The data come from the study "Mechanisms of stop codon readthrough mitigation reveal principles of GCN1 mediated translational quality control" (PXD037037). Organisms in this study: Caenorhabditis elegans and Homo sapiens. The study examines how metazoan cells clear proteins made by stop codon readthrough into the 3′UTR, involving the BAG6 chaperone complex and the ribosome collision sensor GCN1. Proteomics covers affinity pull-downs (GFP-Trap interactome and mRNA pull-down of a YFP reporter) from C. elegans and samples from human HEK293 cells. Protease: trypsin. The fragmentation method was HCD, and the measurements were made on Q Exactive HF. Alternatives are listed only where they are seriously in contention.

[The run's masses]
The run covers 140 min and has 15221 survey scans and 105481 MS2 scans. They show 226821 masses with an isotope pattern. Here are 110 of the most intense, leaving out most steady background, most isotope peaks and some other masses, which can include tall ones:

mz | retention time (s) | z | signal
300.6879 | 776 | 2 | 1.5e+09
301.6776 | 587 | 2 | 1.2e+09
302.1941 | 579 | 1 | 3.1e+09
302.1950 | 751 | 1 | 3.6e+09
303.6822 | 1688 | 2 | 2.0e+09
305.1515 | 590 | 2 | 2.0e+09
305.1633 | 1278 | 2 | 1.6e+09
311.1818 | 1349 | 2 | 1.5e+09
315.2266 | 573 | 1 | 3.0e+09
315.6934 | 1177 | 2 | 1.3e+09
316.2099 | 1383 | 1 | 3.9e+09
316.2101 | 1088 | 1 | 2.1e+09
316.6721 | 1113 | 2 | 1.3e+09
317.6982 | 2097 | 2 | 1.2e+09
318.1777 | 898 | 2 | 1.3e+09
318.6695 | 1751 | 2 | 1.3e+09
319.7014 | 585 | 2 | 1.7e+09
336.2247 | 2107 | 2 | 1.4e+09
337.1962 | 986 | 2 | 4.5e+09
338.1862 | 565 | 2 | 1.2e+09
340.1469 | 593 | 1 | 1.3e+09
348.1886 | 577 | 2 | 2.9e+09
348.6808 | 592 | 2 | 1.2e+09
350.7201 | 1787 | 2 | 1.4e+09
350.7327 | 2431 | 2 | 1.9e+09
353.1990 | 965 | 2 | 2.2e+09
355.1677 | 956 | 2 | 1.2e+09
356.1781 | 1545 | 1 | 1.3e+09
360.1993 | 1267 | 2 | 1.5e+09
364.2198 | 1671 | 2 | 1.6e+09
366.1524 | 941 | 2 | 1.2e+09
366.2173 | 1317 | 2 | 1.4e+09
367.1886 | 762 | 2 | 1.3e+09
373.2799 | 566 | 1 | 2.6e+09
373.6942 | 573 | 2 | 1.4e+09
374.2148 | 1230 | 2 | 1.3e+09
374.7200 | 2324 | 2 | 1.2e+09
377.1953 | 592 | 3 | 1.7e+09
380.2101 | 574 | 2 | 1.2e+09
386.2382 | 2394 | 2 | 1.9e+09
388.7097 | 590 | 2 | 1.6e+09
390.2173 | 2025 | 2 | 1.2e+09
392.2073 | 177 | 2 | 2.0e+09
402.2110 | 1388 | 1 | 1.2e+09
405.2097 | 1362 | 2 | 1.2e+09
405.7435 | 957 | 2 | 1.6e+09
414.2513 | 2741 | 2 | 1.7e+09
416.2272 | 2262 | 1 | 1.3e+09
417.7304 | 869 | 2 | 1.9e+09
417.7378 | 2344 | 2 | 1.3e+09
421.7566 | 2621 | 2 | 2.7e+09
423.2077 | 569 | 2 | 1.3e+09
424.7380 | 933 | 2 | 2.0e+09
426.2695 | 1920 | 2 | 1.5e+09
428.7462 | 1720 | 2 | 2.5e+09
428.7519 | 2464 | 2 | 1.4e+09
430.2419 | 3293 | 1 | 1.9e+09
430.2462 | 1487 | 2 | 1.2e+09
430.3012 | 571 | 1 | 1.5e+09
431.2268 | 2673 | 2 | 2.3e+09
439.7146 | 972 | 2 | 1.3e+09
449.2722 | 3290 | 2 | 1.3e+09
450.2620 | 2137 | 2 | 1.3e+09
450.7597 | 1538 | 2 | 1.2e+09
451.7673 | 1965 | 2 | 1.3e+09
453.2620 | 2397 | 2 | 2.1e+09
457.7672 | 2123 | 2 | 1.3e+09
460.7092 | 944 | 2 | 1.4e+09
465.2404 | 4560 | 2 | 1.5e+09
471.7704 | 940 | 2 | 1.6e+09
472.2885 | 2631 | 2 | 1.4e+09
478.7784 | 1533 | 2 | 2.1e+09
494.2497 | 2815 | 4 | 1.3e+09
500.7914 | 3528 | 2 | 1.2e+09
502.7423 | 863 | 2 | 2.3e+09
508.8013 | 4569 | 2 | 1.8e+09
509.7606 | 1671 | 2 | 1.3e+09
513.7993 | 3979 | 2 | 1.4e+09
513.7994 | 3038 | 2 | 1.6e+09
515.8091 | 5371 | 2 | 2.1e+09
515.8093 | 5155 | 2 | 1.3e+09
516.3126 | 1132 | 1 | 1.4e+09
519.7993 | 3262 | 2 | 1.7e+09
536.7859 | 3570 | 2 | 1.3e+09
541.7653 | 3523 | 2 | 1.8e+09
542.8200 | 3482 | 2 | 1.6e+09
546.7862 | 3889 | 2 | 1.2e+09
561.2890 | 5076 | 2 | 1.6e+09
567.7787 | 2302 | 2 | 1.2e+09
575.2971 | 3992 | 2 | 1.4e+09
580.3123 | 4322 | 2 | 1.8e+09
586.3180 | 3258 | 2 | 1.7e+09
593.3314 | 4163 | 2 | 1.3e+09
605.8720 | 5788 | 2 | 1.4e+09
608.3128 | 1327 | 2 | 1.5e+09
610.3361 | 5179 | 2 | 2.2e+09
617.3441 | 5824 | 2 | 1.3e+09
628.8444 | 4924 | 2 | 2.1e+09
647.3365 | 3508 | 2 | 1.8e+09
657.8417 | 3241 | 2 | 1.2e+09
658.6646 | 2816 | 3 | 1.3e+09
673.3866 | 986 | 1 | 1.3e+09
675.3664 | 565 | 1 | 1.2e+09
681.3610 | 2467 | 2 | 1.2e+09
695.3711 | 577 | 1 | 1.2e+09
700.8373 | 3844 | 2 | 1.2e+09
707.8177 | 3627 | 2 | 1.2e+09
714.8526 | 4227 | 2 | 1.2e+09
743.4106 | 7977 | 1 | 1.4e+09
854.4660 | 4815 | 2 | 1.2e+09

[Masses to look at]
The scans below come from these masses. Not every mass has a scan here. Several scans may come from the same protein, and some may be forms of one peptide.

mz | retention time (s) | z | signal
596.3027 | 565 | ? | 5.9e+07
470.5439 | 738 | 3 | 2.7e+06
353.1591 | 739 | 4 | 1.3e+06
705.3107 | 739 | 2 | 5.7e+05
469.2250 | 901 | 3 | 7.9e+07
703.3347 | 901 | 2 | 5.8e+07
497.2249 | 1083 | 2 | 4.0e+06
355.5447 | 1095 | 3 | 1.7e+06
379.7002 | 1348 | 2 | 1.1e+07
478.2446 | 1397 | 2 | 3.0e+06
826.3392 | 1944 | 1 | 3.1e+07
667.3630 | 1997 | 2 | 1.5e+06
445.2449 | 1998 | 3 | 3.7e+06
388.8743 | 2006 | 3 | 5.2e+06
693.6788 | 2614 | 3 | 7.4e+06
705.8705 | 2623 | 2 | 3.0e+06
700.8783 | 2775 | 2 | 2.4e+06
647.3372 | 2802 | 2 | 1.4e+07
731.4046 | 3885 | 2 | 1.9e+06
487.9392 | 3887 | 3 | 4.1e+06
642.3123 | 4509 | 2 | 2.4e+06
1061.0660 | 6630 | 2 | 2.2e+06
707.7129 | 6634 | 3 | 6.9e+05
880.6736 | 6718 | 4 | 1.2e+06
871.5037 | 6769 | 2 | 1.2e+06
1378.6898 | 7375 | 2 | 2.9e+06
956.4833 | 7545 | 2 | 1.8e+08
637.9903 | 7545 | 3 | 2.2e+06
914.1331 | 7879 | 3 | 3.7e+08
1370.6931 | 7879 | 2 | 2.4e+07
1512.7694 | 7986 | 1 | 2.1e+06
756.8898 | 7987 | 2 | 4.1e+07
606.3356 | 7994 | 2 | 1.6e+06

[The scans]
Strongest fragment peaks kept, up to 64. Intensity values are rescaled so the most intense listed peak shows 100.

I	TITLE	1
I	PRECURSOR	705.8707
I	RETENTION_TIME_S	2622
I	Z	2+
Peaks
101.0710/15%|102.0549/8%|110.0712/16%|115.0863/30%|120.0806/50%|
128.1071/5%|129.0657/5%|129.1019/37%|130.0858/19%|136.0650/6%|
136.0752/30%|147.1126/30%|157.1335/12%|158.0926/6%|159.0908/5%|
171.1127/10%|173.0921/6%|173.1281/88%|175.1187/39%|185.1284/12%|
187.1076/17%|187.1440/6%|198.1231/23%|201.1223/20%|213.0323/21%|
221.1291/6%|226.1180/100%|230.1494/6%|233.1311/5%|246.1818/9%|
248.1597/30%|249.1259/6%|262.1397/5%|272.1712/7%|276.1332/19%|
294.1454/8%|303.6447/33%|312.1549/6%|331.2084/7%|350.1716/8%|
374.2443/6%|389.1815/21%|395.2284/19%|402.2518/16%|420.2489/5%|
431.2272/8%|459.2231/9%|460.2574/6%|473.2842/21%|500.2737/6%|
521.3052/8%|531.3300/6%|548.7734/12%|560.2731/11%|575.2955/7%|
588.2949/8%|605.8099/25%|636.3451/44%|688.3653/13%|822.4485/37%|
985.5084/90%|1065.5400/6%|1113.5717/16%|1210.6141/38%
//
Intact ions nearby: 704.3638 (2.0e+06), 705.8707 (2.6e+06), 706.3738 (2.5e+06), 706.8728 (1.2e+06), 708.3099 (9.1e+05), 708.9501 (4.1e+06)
Top candidate: TVPQYK[+58.0055]YAAGVR
Probability correct: 75%
Annotated peaks: 101.0710 immonium Q, 129.0657 AG internal, 136.0752 immonium Y, 158.0926 y1-NH3, 173.1281 a2, 175.1187 y1, 198.1231 PQ-CO internal, 201.1223 b2, 226.1180 PQ internal, 331.2084 y3, 350.1716 YK[+58.0055] internal, 389.1815 PQY internal, 402.2518 y4, 473.2842 y5, 548.7734 y9-NH3++, 560.2731 b10-H2O++, 605.8099 y10++, 636.3451 y6, 822.4485 y7, 985.5084 y8, 1113.5717 y9, 1210.6141 y10

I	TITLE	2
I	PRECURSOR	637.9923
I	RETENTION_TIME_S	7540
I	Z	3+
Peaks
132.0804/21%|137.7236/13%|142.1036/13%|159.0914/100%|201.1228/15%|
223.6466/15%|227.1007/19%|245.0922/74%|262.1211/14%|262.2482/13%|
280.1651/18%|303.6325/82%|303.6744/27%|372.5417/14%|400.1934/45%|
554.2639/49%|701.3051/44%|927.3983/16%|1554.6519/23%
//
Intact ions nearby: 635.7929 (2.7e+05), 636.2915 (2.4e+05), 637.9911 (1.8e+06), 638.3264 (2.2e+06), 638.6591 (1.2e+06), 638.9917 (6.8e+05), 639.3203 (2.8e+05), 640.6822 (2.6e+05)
Top candidate: RGADPGM[+15.9949]PEPTVLSLLWG
Probability correct: 90%
Annotated peaks: 159.0914 immonium W, 201.1228 TV internal, 227.1007 PE internal, 262.1211 y2, 400.1934 b4, 554.2639 b6, 701.3051 b7, 927.3983 b9

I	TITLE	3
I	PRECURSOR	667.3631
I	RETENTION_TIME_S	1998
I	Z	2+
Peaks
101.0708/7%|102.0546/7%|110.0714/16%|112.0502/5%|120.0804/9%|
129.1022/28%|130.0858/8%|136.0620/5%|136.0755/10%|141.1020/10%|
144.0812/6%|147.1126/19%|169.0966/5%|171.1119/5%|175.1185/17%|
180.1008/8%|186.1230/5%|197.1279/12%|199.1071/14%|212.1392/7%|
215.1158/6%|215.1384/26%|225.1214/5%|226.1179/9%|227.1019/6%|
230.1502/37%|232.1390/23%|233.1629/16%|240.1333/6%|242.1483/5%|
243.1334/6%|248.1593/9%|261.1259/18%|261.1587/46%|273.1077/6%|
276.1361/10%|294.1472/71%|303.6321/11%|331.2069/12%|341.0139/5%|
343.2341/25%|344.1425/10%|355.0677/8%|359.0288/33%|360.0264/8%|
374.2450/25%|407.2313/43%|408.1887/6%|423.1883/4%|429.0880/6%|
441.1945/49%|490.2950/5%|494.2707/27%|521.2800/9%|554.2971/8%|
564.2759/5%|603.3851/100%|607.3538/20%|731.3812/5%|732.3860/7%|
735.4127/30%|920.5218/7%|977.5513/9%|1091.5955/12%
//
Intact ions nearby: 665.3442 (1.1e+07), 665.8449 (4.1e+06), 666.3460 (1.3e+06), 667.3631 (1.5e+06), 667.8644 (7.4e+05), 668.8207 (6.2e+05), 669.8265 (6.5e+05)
Top candidate: ELNGK[+57.0215]QIYVGR
Probability correct: 90%
Annotated peaks: 101.0708 immonium Q, 102.0546 a1, 136.0755 immonium Y, 175.1185 y1, 215.1158 y2-NH3, 215.1384 a2, 225.1214 b2-H2O, 232.1390 y2, 243.1334 b2, 331.2069 y3, 494.2707 y4, 607.3538 y5, 735.4127 y6, 920.5218 y7, 977.5513 y8, 1091.5955 y9

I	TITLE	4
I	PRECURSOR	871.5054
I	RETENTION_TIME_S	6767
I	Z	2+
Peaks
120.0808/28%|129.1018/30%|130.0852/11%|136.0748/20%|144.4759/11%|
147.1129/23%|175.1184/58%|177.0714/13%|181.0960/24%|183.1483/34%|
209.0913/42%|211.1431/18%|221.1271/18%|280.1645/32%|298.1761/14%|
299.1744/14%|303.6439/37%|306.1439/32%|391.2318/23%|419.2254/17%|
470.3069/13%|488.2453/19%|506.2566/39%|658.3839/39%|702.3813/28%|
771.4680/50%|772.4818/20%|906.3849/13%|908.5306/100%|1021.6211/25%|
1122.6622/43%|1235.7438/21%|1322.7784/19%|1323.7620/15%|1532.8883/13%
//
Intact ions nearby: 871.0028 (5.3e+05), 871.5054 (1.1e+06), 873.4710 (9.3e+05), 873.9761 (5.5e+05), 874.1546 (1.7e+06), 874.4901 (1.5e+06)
Top candidate: no reliable match

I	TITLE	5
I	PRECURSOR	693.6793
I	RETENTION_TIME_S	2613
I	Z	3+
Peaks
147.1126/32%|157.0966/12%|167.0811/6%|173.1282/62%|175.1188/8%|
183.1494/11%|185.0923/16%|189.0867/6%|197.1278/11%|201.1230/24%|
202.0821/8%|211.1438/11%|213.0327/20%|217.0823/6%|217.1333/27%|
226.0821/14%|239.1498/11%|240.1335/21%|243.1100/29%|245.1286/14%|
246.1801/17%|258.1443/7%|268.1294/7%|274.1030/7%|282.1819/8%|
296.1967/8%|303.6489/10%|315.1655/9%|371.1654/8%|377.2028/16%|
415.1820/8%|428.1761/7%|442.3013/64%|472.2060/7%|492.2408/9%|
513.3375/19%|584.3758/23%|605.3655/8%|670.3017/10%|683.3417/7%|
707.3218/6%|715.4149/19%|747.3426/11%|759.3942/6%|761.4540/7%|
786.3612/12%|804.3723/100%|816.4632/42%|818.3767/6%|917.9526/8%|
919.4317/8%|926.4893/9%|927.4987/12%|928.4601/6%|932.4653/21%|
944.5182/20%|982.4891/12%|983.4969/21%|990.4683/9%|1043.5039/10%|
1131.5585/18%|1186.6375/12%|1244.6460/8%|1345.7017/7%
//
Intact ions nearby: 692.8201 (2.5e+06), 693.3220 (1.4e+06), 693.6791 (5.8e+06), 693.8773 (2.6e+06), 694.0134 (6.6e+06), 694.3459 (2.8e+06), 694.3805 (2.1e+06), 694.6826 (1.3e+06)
Top candidate: FPSTETATLAQKPSQDTEK
Probability correct: 99%
Annotated peaks: 147.1126 y1, 217.1333 a2, 245.1286 b2, 258.1443 y2-H2O, 377.2028 y3, 415.1820 PSTE internal, 428.1761 PSQD internal, 707.3218 y6, 759.3942 y14++, 786.3612 y7-H2O, 804.3723 y7, 917.9526 y17++, 932.4653 y8, 1043.5039 y9-NH3, 1131.5585 y10, 1244.6460 y11, 1345.7017 y12

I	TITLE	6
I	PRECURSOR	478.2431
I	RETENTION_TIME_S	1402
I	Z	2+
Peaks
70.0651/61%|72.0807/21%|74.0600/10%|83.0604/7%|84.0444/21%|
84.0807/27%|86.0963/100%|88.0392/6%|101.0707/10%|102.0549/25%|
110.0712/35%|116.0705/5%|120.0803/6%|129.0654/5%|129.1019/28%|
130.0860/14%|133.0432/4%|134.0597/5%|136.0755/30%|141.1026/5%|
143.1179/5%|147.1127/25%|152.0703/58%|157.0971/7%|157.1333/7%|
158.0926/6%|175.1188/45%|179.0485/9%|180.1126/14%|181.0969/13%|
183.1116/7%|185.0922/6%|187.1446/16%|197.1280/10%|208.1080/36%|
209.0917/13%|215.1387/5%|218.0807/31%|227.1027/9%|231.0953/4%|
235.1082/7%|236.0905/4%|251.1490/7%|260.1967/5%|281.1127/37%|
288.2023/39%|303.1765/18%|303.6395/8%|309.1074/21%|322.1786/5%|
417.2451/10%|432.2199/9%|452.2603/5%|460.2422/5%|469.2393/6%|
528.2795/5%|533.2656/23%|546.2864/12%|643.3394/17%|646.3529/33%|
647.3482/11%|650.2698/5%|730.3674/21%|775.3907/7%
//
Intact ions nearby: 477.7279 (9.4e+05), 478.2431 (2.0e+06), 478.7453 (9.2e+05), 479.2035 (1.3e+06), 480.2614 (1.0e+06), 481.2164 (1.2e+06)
Top candidate: QPSPEEIR
Probability correct: 99%
Annotated peaks: 70.0651 immonium P, 84.0444 immonium E-H2O, 86.0963 immonium L/I, 101.0707 a1, 102.0549 immonium E, 158.0926 y1-NH3, 175.1188 y1, 208.1080 b2-H2O, 209.0917 b2-NH3, 288.2023 y2, 417.2451 y3, 469.2393 precursor-H2O++, 528.2795 y4-H2O, 546.2864 y4, 643.3394 y5, 650.2698 b6-H2O, 730.3674 y6

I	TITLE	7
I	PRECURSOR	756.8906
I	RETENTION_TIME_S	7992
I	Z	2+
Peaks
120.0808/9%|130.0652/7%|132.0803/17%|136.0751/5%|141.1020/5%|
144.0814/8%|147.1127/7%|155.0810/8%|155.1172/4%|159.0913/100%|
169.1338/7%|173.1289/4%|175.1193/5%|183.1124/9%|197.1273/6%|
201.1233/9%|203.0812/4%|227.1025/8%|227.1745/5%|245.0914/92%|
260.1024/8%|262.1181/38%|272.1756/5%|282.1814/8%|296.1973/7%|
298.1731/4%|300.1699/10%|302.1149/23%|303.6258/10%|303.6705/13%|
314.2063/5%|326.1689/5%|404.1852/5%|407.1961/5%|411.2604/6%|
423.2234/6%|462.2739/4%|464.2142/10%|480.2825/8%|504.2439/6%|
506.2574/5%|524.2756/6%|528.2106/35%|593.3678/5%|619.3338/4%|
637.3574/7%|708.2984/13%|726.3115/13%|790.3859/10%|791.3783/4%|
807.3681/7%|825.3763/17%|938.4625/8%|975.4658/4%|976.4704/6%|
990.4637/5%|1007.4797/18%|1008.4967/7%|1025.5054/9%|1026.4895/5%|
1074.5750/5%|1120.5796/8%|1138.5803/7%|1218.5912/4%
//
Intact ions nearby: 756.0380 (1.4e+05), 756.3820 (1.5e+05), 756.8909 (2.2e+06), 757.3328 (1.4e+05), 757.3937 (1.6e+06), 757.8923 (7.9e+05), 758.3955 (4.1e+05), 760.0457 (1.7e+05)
Compared with scan 2, this peptide measures about 399.19 Da lighter. Recurring here: scan 2's y2. Moved by the same mass: scan 2's b6 to 155.0810 (b2 here), b7 to 302.1149 (b3 here), b9 to 528.2106 (b5 here).
Top candidate: PGM[+15.9949]PEPTVLSLLWG
Probability correct: 99%
Annotated peaks: 155.0810 b2, 159.0913 immonium W, 173.1289 TV-CO internal, 183.1124 TV-H2O internal, 201.1233 TV internal, 227.1025 PE internal, 227.1745 LL internal, 262.1181 y2, 272.1756 LW-CO internal, 296.1973 TVL-H2O internal, 298.1731 PTV internal, 300.1699 LW internal, 302.1149 b3, 314.2063 TVL internal, 411.2604 PTVL internal, 464.2142 b5-CH4SO, 528.2106 b5, 637.3574 PEPTVL internal, 708.2984 b7-H2O, 726.3115 b7, 807.3681 b8-H2O, 825.3763 b8, 938.4625 b9, 1007.4797 b10-H2O, 1074.5750 b11-CH4SO, 1138.5803 b11

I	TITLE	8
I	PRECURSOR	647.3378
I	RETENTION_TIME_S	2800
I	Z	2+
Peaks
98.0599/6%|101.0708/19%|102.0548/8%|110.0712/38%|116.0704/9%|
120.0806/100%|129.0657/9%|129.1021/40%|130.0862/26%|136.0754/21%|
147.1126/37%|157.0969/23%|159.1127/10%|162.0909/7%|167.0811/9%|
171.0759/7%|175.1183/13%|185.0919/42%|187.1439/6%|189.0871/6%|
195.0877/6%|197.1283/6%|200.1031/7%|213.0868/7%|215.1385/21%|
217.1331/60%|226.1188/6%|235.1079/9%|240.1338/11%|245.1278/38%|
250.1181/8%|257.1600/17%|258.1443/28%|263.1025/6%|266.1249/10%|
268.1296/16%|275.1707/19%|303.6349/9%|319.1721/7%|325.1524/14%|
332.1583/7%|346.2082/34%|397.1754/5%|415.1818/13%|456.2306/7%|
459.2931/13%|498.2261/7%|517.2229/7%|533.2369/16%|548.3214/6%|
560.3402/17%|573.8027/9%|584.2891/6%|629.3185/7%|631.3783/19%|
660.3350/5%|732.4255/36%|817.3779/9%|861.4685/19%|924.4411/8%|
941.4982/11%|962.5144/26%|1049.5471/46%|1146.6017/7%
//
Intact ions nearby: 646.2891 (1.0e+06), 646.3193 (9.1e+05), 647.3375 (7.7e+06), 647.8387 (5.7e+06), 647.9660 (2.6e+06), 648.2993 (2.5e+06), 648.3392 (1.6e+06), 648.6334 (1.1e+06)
Compared with scan 5, the neutral mass is about 785.36 Da lighter. Recurring here: that scan's b2 and y1. Shifted by that mass: that scan's y10 to 346.2082 (y3 here), y11 to 459.2931 (y4 here), y12 to 560.3402 (y5 here).
Top candidate: FPSTETATLAQK
Probability correct: 99%
Annotated peaks: 101.0708 immonium Q, 102.0548 immonium E, 120.0806 immonium F, 129.1021 y1-H2O, 130.0862 y1-NH3, 147.1126 y1, 157.0969 PS-CO internal, 167.0811 PS-H2O internal, 171.0759 ST-H2O internal, 185.0919 PS internal, 187.1439 TL-CO internal, 189.0871 ST internal, 197.1283 TL-H2O internal, 200.1031 AQ internal, 215.1385 TL internal, 217.1331 a2, 245.1278 b2, 257.1600 y2-H2O, 258.1443 y2-NH3, 275.1707 y2, 332.1583 b3, 346.2082 y3, 415.1818 PSTE internal, 459.2931 y4, 560.3402 y5, 573.8027 y11++, 631.3783 y6, 732.4255 y7, 817.3779 b8-H2O, 861.4685 y8, 962.5144 y9, 1049.5471 y10, 1146.6017 y11

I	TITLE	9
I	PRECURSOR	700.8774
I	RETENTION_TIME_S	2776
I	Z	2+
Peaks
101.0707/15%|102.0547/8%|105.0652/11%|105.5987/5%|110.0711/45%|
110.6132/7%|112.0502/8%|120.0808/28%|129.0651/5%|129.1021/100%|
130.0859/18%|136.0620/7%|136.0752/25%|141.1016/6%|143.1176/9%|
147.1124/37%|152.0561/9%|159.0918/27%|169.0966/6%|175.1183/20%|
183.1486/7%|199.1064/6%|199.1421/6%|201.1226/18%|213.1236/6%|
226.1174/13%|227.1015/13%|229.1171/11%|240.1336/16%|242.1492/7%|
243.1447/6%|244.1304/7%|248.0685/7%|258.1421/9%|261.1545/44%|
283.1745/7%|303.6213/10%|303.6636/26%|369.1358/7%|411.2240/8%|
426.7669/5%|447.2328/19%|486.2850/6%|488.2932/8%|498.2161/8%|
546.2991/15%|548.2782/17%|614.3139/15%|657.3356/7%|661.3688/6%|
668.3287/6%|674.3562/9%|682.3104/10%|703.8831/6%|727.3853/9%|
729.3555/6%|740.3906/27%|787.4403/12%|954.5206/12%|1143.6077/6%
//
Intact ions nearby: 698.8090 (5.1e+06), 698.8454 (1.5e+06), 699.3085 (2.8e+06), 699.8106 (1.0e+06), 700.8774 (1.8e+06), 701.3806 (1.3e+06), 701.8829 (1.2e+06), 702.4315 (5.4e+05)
Top candidate: KEEQVIQVWNK
Probability correct: 99%
Annotated peaks: 101.0707 immonium Q, 102.0547 immonium E, 129.1021 y1-H2O, 130.0859 y1-NH3, 147.1124 y1, 159.0918 immonium W, 240.1336 b2-H2O, 243.1447 y2-H2O, 244.1304 y2-NH3, 258.1421 b2, 261.1545 y2, 447.2328 y3, 498.2161 b4-NH3, 546.2991 y4, 614.3139 b5, 657.3356 y5-NH3, 674.3562 y5, 727.3853 b6, 787.4403 y6, 954.5206 b8, 1143.6077 y9

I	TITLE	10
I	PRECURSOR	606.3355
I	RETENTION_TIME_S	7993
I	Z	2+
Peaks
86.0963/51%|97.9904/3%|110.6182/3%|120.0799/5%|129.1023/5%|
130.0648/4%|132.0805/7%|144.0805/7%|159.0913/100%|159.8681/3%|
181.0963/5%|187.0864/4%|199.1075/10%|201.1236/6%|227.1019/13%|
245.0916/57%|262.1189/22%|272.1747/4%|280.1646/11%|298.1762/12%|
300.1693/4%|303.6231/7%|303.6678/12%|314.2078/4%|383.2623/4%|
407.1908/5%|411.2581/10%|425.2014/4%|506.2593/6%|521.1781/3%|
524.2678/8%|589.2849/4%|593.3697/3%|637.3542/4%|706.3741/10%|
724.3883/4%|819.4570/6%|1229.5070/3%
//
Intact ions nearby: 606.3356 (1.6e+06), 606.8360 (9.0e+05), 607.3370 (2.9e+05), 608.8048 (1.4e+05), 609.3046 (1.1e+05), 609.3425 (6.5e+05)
Relative to scan 7, this peptide measures about 301.11 Da lighter. Shared peaks include that scan's y2. Moved by the same mass: scan 7's b5 to 227.1019 (b2 here), b7 to 425.2014 (b4 here), b8 to 524.2678 (b5 here), b9 to 637.3542 (b6 here).
Top candidate: PEPTVLSLLWG
Probability correct: 99%
Annotated peaks: 86.0963 immonium L/I, 159.0913 immonium W, 199.1075 a2, 201.1236 TV internal, 227.1019 b2, 262.1189 y2, 272.1747 LW-CO internal, 280.1646 PTV-H2O internal, 298.1762 PTV internal, 300.1693 LW internal, 314.2078 TVL internal, 407.1908 b4-H2O, 411.2581 PTVL internal, 425.2014 b4, 506.2593 b5-H2O, 524.2678 b5, 637.3542 b6, 706.3741 b7-H2O, 724.3883 b7, 819.4570 b8-H2O

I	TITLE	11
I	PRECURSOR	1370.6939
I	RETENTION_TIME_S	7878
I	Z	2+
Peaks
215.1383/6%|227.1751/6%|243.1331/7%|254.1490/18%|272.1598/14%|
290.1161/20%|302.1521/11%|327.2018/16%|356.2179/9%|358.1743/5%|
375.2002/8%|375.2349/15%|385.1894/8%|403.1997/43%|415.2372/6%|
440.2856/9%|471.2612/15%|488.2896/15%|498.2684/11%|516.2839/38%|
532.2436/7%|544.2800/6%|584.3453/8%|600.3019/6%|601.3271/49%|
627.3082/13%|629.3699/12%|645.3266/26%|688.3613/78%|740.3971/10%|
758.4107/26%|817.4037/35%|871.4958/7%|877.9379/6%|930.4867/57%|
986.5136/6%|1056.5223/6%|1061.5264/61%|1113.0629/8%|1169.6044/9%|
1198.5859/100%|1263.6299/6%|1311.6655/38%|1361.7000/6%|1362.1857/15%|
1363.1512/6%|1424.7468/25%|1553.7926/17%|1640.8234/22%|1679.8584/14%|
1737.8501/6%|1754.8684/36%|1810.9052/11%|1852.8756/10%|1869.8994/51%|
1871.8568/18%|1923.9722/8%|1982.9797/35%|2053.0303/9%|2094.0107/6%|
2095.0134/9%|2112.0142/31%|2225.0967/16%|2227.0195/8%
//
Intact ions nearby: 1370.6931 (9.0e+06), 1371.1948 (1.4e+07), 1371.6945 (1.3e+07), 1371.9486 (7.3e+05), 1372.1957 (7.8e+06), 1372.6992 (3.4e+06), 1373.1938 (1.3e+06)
Top candidate: ITGMLLEIDNSELLHMLESPESLR
Probability correct: 99%
Annotated peaks: 215.1383 b2, 227.1751 LL internal, 243.1331 LE internal, 254.1490 b3-H2O, 272.1598 b3, 290.1161 TGM internal, 302.1521 GML internal, 356.2179 LLE internal, 375.2349 y3, 385.1894 b4-H2O, 403.1997 b4, 415.2372 GMLL internal, 488.2896 a5, 498.2684 b5-H2O, 516.2839 b5, 601.3271 y5, 629.3699 b6, 688.3613 y6, 740.3971 b7-H2O, 758.4107 b7, 817.4037 y7, 871.4958 b8, 877.9379 y15++, 930.4867 y8, 986.5136 b9, 1056.5223 y18++, 1061.5264 y9, 1113.0629 y19++, 1169.6044 y20++, 1198.5859 y10, 1263.6299 y22++, 1311.6655 y11, 1361.7000 precursor-H2O++, 1362.1857 precursor-NH3++, 1424.7468 y12, 1553.7926 y13, 1640.8234 y14, 1679.8584 b15, 1737.8501 y15-NH3, 1754.8684 y15, 1810.9052 b16, 1852.8756 y16-NH3, 1869.8994 y16, 1923.9722 b17, 1982.9797 y17, 2053.0303 b18, 2094.0107 y18-H2O, 2095.0134 y18-NH3, 2112.0142 y18, 2225.0967 y19

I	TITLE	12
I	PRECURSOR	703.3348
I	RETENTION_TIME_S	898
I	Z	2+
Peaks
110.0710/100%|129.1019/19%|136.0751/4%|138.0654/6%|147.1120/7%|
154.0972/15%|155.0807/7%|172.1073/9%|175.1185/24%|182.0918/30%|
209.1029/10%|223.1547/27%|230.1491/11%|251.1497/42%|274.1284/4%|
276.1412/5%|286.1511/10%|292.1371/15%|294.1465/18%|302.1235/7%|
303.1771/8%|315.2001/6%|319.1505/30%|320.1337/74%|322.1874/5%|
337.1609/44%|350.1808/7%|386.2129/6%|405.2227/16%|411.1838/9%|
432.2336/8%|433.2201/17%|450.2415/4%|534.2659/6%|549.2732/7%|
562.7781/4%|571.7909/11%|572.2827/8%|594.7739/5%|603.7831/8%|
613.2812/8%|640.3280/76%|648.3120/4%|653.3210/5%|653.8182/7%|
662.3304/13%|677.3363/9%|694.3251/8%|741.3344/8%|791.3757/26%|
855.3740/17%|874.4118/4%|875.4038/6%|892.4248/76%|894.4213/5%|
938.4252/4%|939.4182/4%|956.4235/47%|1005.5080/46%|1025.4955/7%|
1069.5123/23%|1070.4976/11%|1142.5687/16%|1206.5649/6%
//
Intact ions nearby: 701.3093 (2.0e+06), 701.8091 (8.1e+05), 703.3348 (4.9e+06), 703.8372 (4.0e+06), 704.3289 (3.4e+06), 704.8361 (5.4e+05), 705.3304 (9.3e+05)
Top candidate: QAHLTNQYM[+15.9949]QR
Probability correct: 99%
Annotated peaks: 110.0710 immonium H, 136.0751 immonium Y, 172.1073 a2, 175.1185 y1, 182.0918 b2-H2O, 209.1029 AH internal, 223.1547 HL-CO internal, 251.1497 HL internal, 286.1511 y2-NH3, 303.1771 y2, 319.1505 b3-H2O, 320.1337 b3-NH3, 322.1874 AHL internal, 337.1609 b3, 386.2129 y3-CH4SO, 432.2336 b4-H2O, 433.2201 b4-NH3, 450.2415 b4, 534.2659 b5-NH3, 549.2732 y4-CH4SO, 571.7909 y9-CH4SO++, 594.7739 y9-H2O++, 603.7831 y9++, 613.2812 y4, 648.3120 b6-NH3, 677.3363 y5-CH4SO, 694.3251 precursor-H2O++, 741.3344 y5, 791.3757 y6-CH4SO, 855.3740 y6, 892.4248 y7-CH4SO, 956.4235 y7, 1005.5080 y8-CH4SO, 1069.5123 y8, 1142.5687 y9-CH4SO, 1206.5649 y9

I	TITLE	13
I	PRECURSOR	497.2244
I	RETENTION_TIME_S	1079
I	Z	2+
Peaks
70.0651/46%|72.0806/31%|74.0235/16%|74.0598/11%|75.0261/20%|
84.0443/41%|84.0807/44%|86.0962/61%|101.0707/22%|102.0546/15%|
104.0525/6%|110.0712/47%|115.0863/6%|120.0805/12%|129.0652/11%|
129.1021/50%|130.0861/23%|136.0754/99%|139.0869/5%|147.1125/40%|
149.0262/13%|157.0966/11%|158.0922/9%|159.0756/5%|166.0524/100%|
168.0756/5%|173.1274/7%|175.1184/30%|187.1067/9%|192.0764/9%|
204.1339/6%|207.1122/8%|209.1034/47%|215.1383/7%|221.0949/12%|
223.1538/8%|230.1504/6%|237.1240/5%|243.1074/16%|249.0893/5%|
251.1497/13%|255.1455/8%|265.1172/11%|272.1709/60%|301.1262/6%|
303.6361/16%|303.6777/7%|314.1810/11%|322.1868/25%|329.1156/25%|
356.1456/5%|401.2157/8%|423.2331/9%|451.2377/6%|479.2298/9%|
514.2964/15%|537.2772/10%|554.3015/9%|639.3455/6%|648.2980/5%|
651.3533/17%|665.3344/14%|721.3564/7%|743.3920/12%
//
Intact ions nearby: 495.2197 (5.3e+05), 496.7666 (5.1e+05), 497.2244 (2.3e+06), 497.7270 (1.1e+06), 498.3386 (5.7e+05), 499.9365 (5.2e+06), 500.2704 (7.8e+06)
Top candidate: AHLTNQYM[+15.9949]
Probability correct: 99%
Annotated peaks: 74.0598 immonium T, 84.0443 immonium Q-NH3, 86.0962 immonium L/I, 101.0707 immonium Q, 102.0546 y1-CH4SO, 104.0525 immonium M, 110.0712 immonium H, 136.0754 immonium Y, 166.0524 y1, 209.1034 b2, 265.1172 y2-CH4SO, 322.1868 b3, 329.1156 y2, 423.2331 b4, 537.2772 b5, 665.3344 b6

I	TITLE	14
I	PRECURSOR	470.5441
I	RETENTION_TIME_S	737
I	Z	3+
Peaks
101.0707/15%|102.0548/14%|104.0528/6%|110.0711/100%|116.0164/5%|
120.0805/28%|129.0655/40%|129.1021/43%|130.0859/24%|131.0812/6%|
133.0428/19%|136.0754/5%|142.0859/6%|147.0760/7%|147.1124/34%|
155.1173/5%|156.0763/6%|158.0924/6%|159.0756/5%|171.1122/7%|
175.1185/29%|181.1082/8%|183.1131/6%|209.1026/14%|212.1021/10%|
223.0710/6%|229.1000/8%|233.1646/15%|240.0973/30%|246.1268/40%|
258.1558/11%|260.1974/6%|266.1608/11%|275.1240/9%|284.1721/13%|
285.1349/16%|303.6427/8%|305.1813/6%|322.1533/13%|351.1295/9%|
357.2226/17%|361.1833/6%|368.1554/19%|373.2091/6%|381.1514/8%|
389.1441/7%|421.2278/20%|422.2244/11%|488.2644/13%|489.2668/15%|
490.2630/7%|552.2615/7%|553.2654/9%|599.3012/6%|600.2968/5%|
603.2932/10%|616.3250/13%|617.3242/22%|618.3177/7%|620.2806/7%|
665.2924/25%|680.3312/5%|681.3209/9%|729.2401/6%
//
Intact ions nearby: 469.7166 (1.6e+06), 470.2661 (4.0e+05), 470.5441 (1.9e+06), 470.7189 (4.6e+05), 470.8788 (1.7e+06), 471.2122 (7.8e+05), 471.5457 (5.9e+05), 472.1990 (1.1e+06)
Top candidate: IFHAGDC[+57.0215]GMHHK
Probability correct: 90%
Annotated peaks: 104.0528 immonium M, 110.0711 immonium H, 120.0805 immonium F, 129.1021 y1-H2O, 130.0859 y1-NH3, 133.0428 immonium C(cam), 147.1124 y1, 233.1646 a2, 266.1608 y2-H2O, 284.1721 y2, 381.1514 HAGD internal, 421.2278 y3, 552.2615 y4

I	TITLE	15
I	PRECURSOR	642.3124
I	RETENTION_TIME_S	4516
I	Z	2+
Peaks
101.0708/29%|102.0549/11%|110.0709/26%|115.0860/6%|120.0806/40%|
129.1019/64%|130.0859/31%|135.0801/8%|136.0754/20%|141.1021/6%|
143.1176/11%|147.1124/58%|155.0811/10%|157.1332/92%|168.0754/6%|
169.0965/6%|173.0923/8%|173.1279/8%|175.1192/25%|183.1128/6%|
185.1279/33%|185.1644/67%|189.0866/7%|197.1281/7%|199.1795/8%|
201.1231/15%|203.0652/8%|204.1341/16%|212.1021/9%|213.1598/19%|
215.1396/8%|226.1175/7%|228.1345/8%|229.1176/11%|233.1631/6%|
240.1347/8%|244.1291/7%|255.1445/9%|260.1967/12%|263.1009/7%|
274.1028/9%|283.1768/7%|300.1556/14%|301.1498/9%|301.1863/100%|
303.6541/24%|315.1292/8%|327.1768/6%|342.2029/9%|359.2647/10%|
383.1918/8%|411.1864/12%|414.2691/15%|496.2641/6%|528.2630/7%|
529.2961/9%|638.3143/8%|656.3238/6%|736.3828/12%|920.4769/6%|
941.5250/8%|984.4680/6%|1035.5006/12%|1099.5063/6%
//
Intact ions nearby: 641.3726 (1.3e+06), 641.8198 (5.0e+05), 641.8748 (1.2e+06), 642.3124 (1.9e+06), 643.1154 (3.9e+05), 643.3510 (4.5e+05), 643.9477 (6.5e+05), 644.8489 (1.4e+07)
Top candidate: ALDTM[+15.9949]N[+0.9840]FDVIK
Probability correct: 95%
Annotated peaks: 120.0806 immonium F, 129.1019 y1-H2O, 130.0859 y1-NH3, 147.1124 y1, 157.1332 a2, 185.1279 b2, 260.1967 y2, 300.1556 b3, 359.2647 y3, 383.1918 b4-H2O, 736.3828 y6, 984.4680 y8, 1035.5006 y9-CH4SO

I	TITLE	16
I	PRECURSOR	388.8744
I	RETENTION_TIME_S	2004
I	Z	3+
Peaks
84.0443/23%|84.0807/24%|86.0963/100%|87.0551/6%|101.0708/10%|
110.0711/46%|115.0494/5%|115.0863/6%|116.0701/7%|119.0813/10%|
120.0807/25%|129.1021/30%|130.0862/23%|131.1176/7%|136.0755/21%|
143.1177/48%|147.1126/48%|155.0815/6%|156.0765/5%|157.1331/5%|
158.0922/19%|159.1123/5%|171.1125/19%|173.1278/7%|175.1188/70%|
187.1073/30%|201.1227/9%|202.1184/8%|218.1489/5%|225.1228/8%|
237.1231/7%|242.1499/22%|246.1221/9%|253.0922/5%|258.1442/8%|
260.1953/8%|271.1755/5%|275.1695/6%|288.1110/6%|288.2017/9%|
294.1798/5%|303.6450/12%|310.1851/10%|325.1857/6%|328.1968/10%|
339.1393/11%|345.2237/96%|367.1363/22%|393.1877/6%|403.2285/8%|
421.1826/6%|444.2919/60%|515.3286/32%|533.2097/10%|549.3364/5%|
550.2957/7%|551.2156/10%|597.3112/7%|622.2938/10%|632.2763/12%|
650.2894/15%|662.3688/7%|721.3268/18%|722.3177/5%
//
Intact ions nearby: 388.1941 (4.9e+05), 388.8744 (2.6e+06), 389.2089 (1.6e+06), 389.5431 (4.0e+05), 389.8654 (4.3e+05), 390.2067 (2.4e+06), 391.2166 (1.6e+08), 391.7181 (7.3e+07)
Top candidate: GGDHPSVAVGIR
Probability correct: 99%
Annotated peaks: 86.0963 immonium L/I, 87.0551 a2, 110.0711 immonium H, 115.0494 b2, 143.1177 VA-CO internal, 158.0922 y1-NH3, 159.1123 SV-CO internal, 171.1125 VA internal, 175.1188 y1, 187.1073 SV internal, 253.0922 DH internal, 258.1442 SVA internal, 271.1755 y2-NH3, 288.2017 y2, 328.1968 y3-NH3, 339.1393 a4, 345.2237 y3, 367.1363 b4, 444.2919 y4, 515.3286 y5, 533.2097 b6-H2O, 551.2156 b6, 622.2938 a7, 632.2763 b7-H2O, 650.2894 b7, 721.3268 b8

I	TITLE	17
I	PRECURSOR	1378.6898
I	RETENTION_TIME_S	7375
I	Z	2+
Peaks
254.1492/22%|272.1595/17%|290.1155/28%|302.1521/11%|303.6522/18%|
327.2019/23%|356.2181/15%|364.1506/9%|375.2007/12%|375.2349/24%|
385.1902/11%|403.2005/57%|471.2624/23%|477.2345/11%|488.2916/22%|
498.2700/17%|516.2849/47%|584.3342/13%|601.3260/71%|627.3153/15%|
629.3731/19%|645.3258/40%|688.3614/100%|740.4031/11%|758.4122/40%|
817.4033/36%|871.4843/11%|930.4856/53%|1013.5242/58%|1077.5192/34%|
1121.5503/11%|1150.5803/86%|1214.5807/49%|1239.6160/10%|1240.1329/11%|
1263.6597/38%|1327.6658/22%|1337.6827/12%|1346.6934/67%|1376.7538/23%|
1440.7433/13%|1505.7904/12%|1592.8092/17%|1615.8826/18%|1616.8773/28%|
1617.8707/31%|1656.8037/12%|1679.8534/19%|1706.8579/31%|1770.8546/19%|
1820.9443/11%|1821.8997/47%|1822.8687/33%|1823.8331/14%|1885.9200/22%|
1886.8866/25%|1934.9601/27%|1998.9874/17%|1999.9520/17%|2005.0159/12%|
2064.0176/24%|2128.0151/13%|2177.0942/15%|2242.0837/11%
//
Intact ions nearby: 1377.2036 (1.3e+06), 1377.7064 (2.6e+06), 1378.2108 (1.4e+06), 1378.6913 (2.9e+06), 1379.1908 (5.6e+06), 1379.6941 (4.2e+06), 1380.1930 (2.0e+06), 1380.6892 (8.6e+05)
Against scan 11, this peptide measures about 15.99 Da heavier. Recurring here: scan 11's b7, b8, b15, y3, y5, y6, y7 and y8. Shifted by that mass: that scan's y9 to 1077.5192, y10 to 1214.5807, y11 to 1327.6658, y12 to 1440.7433, y14 to 1656.8037.
Top candidate: ITGMLLEIDNSELLHM[+15.9949]LESPESLR
Probability correct: 99%
Annotated peaks: 254.1492 b3-H2O, 272.1595 b3, 290.1155 TGM internal, 302.1521 GML internal, 356.2181 LLE internal, 375.2349 y3, 385.1902 b4-H2O, 403.2005 b4, 488.2916 a5, 498.2700 b5-H2O, 516.2849 b5, 601.3260 y5, 629.3731 b6, 688.3614 y6, 740.4031 b7-H2O, 758.4122 b7, 817.4033 y7, 871.4843 b8, 930.4856 y8, 1013.5242 y9-CH4SO, 1077.5192 y9, 1150.5803 y10-CH4SO, 1214.5807 y10, 1263.6597 y11-CH4SO, 1327.6658 y11, 1346.6934 precursor-CH4SO++, 1376.7538 y12-CH4SO, 1440.7433 y12, 1505.7904 y13-CH4SO, 1656.8037 y14, 1679.8534 b15, 1706.8579 y15-CH4SO, 1770.8546 y15, 1821.8997 y16-CH4SO, 1885.9200 y16, 1998.9874 y17, 2005.0159 b18-CH4SO, 2064.0176 y18-CH4SO, 2128.0151 y18, 2177.0942 y19-CH4SO

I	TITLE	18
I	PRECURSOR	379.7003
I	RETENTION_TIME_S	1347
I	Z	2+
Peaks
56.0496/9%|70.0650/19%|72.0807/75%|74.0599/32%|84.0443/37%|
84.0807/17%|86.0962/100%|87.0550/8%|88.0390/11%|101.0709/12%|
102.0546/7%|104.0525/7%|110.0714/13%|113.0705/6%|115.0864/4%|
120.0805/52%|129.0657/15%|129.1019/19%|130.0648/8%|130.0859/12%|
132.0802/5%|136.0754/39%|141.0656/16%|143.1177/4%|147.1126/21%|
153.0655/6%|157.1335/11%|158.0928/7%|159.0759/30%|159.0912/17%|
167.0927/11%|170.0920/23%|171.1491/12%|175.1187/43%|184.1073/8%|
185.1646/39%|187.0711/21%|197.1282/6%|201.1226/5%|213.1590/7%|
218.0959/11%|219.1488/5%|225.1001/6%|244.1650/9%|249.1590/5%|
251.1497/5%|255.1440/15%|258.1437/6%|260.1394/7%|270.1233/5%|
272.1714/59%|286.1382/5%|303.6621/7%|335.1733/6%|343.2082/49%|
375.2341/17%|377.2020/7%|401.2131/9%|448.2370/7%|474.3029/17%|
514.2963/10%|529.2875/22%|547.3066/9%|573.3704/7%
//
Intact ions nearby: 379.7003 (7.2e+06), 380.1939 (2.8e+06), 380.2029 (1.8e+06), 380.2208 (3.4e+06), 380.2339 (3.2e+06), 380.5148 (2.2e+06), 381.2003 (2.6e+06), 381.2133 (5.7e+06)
Top candidate: AGTWAPR
Probability correct: 98%
Annotated peaks: 70.0650 immonium P, 74.0599 immonium T, 101.0709 a2, 129.0657 b2, 158.0928 y1-NH3, 159.0912 immonium W, 175.1187 y1, 255.1440 y2-NH3, 272.1714 y2, 335.1733 y6-H2O++, 343.2082 y3, 529.2875 y4

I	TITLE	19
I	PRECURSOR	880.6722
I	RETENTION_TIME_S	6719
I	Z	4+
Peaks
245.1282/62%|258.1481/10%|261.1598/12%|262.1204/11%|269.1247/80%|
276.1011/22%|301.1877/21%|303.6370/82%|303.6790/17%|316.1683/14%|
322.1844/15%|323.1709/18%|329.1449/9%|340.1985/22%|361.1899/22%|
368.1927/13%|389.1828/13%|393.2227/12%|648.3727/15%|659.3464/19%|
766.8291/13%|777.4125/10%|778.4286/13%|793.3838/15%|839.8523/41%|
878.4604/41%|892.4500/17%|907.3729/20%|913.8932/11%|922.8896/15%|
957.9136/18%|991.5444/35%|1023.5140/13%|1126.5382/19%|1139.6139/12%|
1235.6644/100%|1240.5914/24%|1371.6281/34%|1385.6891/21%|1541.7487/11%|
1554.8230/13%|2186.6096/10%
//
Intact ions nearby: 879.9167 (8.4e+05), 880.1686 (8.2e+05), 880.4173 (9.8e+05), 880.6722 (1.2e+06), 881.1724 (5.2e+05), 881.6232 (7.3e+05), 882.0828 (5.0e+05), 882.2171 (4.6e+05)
Top candidate: NFNAGHEHPDQNSFTFAPNGVPFITEALYGPK via the M+3 peak
Probability correct: 80%
Not ruled out: NFNAGHEHPDQNSFTFAPN[+0.9840]GVPFITEALYGPK via the M+2 peak, probability 10%
Either deamidation, or the instrument picked a heavier isotope.
Annotated peaks under the best match: 262.1204 b2, 269.1247 PNG internal, 301.1877 y3, 368.1927 PNGV internal, 648.3727 y6, 659.3464 y12-NH3++, 777.4125 y7, 839.8523 b15-H2O++, 878.4604 y8, 907.3729 b8, 913.8932 b16-NH3++, 957.9136 b17++, 991.5444 y9, 1235.6644 y11

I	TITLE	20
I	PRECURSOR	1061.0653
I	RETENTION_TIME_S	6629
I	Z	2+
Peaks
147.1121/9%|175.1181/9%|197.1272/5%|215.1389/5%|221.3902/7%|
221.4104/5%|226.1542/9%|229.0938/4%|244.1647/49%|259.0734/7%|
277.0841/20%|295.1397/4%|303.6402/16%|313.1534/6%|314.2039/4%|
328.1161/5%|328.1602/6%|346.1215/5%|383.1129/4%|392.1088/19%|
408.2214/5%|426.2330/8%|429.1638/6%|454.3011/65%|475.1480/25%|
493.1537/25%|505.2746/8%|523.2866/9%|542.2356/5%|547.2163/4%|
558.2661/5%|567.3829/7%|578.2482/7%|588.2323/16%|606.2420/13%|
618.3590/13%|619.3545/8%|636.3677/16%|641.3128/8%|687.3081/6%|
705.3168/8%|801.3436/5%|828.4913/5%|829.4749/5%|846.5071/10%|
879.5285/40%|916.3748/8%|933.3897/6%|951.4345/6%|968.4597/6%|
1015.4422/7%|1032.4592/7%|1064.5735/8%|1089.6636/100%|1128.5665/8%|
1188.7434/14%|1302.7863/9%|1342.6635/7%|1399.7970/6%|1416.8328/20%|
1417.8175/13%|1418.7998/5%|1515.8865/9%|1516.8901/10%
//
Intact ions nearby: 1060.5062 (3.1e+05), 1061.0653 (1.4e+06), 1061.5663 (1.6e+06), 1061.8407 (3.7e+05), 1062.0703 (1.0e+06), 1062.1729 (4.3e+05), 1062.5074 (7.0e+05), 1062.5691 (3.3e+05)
Top candidate: M[+15.9949]EDTLVNNVPLPNTLPLPK
Probability correct: 99%
Annotated peaks: 147.1121 y1, 197.1272 VP internal, 215.1389 TL internal, 226.1542 y2-H2O, 229.0938 NN internal, 244.1647 y2, 259.0734 b2-H2O, 277.0841 b2, 314.2039 TLV internal, 328.1602 VNN internal, 346.1215 EDT internal, 392.1088 b3, 426.2330 LPNT internal, 454.3011 y4, 475.1480 b4-H2O, 493.1537 b4, 523.2866 PLPNT internal, 567.3829 y5, 578.2482 a5, 588.2323 b5-H2O, 606.2420 b5, 636.3677 PLPNTL internal, 641.3128 b6-CH4SO, 687.3081 b6-H2O, 705.3168 b6, 801.3436 b7-H2O, 879.5285 y8, 916.3748 b8-NH3, 933.3897 b8, 968.4597 b9-CH4SO, 1015.4422 b9-NH3, 1032.4592 b9, 1089.6636 y10, 1188.7434 y11, 1302.7863 y12, 1399.7970 y13-NH3, 1416.8328 y13, 1515.8865 y14, 1516.8901 y14 isotope

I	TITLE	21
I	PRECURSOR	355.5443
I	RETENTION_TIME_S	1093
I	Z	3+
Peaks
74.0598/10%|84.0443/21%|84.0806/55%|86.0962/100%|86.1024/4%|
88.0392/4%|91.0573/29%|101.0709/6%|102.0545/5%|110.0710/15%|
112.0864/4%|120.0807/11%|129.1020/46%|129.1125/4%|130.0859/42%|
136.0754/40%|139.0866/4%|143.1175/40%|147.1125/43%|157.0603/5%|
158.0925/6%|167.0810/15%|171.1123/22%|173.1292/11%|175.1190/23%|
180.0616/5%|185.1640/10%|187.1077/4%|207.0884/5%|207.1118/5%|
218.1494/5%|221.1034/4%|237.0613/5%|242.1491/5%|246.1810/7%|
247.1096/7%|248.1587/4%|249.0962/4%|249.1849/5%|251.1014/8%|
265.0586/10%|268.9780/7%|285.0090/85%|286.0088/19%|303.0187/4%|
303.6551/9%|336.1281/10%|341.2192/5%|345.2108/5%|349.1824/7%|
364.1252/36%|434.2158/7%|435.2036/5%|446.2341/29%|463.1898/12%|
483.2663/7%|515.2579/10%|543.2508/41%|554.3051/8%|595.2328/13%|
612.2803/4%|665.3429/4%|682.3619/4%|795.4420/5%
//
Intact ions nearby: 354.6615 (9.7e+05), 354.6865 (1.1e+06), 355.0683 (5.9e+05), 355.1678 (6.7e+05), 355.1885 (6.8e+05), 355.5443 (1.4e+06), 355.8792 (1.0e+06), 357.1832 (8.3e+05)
Top candidate: VAVLQAHQAK
Probability correct: 99%
Annotated peaks: 74.0598 y1++, 84.0443 immonium Q-NH3, 84.0806 immonium K-NH3, 86.0962 immonium L/I, 101.0709 immonium Q, 110.0710 immonium H, 129.1020 y1-H2O, 130.0859 y1-NH3, 143.1175 a2, 147.1125 y1, 171.1123 b2, 218.1494 y2, 341.2192 VLQ internal, 483.2663 y4, 554.3051 y5, 682.3619 y6, 795.4420 y7

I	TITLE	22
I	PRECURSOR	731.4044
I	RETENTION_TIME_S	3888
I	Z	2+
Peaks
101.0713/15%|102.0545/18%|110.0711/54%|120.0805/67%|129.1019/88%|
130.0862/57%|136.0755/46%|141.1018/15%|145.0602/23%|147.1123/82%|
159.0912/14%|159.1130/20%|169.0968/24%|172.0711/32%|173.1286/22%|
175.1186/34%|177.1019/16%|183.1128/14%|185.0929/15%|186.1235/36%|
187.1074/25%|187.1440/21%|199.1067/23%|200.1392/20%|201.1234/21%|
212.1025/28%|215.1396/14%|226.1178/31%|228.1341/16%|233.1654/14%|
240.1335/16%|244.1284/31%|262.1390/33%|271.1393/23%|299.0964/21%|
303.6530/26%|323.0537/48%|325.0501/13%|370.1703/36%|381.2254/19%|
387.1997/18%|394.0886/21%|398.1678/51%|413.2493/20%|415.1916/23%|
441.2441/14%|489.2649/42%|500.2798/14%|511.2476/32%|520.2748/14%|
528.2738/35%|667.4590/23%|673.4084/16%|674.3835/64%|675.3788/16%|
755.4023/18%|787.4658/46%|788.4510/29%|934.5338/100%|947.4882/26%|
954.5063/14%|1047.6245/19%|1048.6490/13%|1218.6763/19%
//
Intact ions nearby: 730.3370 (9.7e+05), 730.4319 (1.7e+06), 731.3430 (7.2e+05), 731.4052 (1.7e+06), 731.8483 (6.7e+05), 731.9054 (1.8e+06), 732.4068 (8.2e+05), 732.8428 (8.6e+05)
Top candidate: SGVGNIFIK[+57.0215]NLDK
Probability correct: 90%
Annotated peaks: 120.0805 immonium F, 129.1019 y1-H2O, 130.0862 y1-NH3, 145.0602 b2, 147.1123 y1, 172.0711 GN internal, 200.1392 NI-CO internal, 226.1178 b3-H2O, 228.1341 NI internal, 244.1284 b3, 262.1390 y2, 271.1393 VGN internal, 387.1997 a5, 398.1678 b5-NH3, 413.2493 IK[+57.0215]N internal, 415.1916 b5, 489.2649 y4, 500.2798 a6, 511.2476 b6-NH3, 528.2738 b6, 674.3835 y5, 787.4658 y6, 934.5338 y7, 1047.6245 y8, 1218.6763 y10

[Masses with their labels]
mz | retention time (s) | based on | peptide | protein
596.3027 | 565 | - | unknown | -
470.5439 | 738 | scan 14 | IFHAGDC[+57.0215]GMHHK | MGAT2
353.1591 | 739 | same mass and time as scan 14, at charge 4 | IFHAGDC[+57.0215]GMHHK | MGAT2
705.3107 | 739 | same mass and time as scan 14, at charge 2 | IFHAGDC[+57.0215]GMHHK | MGAT2
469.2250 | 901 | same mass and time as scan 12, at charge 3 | QAHLTNQYM[+15.9949]QR | PABPC1
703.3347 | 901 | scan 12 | QAHLTNQYM[+15.9949]QR | PABPC1
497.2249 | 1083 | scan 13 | AHLTNQYM[+15.9949] | PABPC1 (or a close relative)
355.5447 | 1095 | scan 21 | VAVLQAHQAK | PABPC1 (or a close relative)
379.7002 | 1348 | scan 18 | AGTWAPR | MGAT2
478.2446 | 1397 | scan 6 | QPSPEEIR | PRRC2C
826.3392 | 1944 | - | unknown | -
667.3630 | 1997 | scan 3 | ELNGK[+57.0215]QIYVGR | PABPC1 (or a close relative)
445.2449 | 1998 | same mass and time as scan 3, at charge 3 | ELNGK[+57.0215]QIYVGR | PABPC1 (or a close relative)
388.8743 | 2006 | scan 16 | GGDHPSVAVGIR | MGAT2
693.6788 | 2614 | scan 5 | FPSTETATLAQKPSQDTEK | PRRC2C
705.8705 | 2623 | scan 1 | TVPQYK[+58.0055]YAAGVR (uncertain) | PABPC1, if the peptide is right
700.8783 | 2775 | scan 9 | KEEQVIQVWNK | PRRC2C
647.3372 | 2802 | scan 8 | FPSTETATLAQK | PRRC2C
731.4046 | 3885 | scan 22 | SGVGNIFIK[+57.0215]NLDK | PABPC1 (or a close relative)
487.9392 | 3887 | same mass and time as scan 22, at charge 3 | SGVGNIFIK[+57.0215]NLDK | PABPC1 (or a close relative)
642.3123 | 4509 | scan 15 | ALDTM[+15.9949]N[+0.9840]FDVIK | PABPC1 (or a close relative)
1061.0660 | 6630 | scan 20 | M[+15.9949]EDTLVNNVPLPNTLPLPK | PRRC2C
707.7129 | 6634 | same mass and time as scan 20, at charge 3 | M[+15.9949]EDTLVNNVPLPNTLPLPK | PRRC2C
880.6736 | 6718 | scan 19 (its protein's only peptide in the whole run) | NFNAGHEHPDQNSFTFAPNGVPFITEALYGPK via the M+3 peak (uncertain) | DSE (rests on one peptide)
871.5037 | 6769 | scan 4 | unknown | -
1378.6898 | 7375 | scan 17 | ITGMLLEIDNSELLHM[+15.9949]LESPESLR | PABPC1 (or a close relative)
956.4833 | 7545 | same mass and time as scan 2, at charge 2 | RGADPGM[+15.9949]PEPTVLSLLWG | TOMM7
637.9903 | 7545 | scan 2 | RGADPGM[+15.9949]PEPTVLSLLWG | TOMM7
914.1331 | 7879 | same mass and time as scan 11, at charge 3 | ITGMLLEIDNSELLHMLESPESLR | PABPC1 (or a close relative)
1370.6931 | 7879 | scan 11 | ITGMLLEIDNSELLHMLESPESLR | PABPC1 (or a close relative)
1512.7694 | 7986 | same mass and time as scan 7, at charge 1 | PGM[+15.9949]PEPTVLSLLWG | TOMM7
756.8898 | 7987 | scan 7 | PGM[+15.9949]PEPTVLSLLWG | TOMM7
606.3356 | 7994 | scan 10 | PEPTVLSLLWG | TOMM7

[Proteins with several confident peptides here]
- Scans 2, 7 and 10: 3 peptides of Mitochondrial import receptor subunit TOM7 homolog (TOMM7, Q9P0U1, Homo sapiens). These scans cover residues 38-55 of its 55 residues.
- Scans 3, 11, 12, 13, 15, 17, 21 and 22: 7 peptides of Polyadenylate-binding protein 1 (PABPC1, P11940, Homo sapiens). These scans cover residues 68-78, 96-108, 255-265, 375-385, 581-604 and 611-620 of its 636 residues. 6 of the peptides could also come from a close relative. Scan 1 may belong here too.
- Scans 5, 6, 8, 9 and 20: 5 peptides of Protein PRRC2C (PRRC2C, Q9Y520, Homo sapiens). These scans cover residues 498-505, 1087-1105, 1701-1711 and 2208-2226 of its 2896 residues.
- Scans 14, 16 and 18: 3 peptides of Alpha-1,6-mannosyl-glycoprotein 2-beta-N-acetylglucosaminyltransferase (MGAT2, Q10469, Homo sapiens). These scans cover residues 54-65, 110-116 and 372-383 of its 447 residues.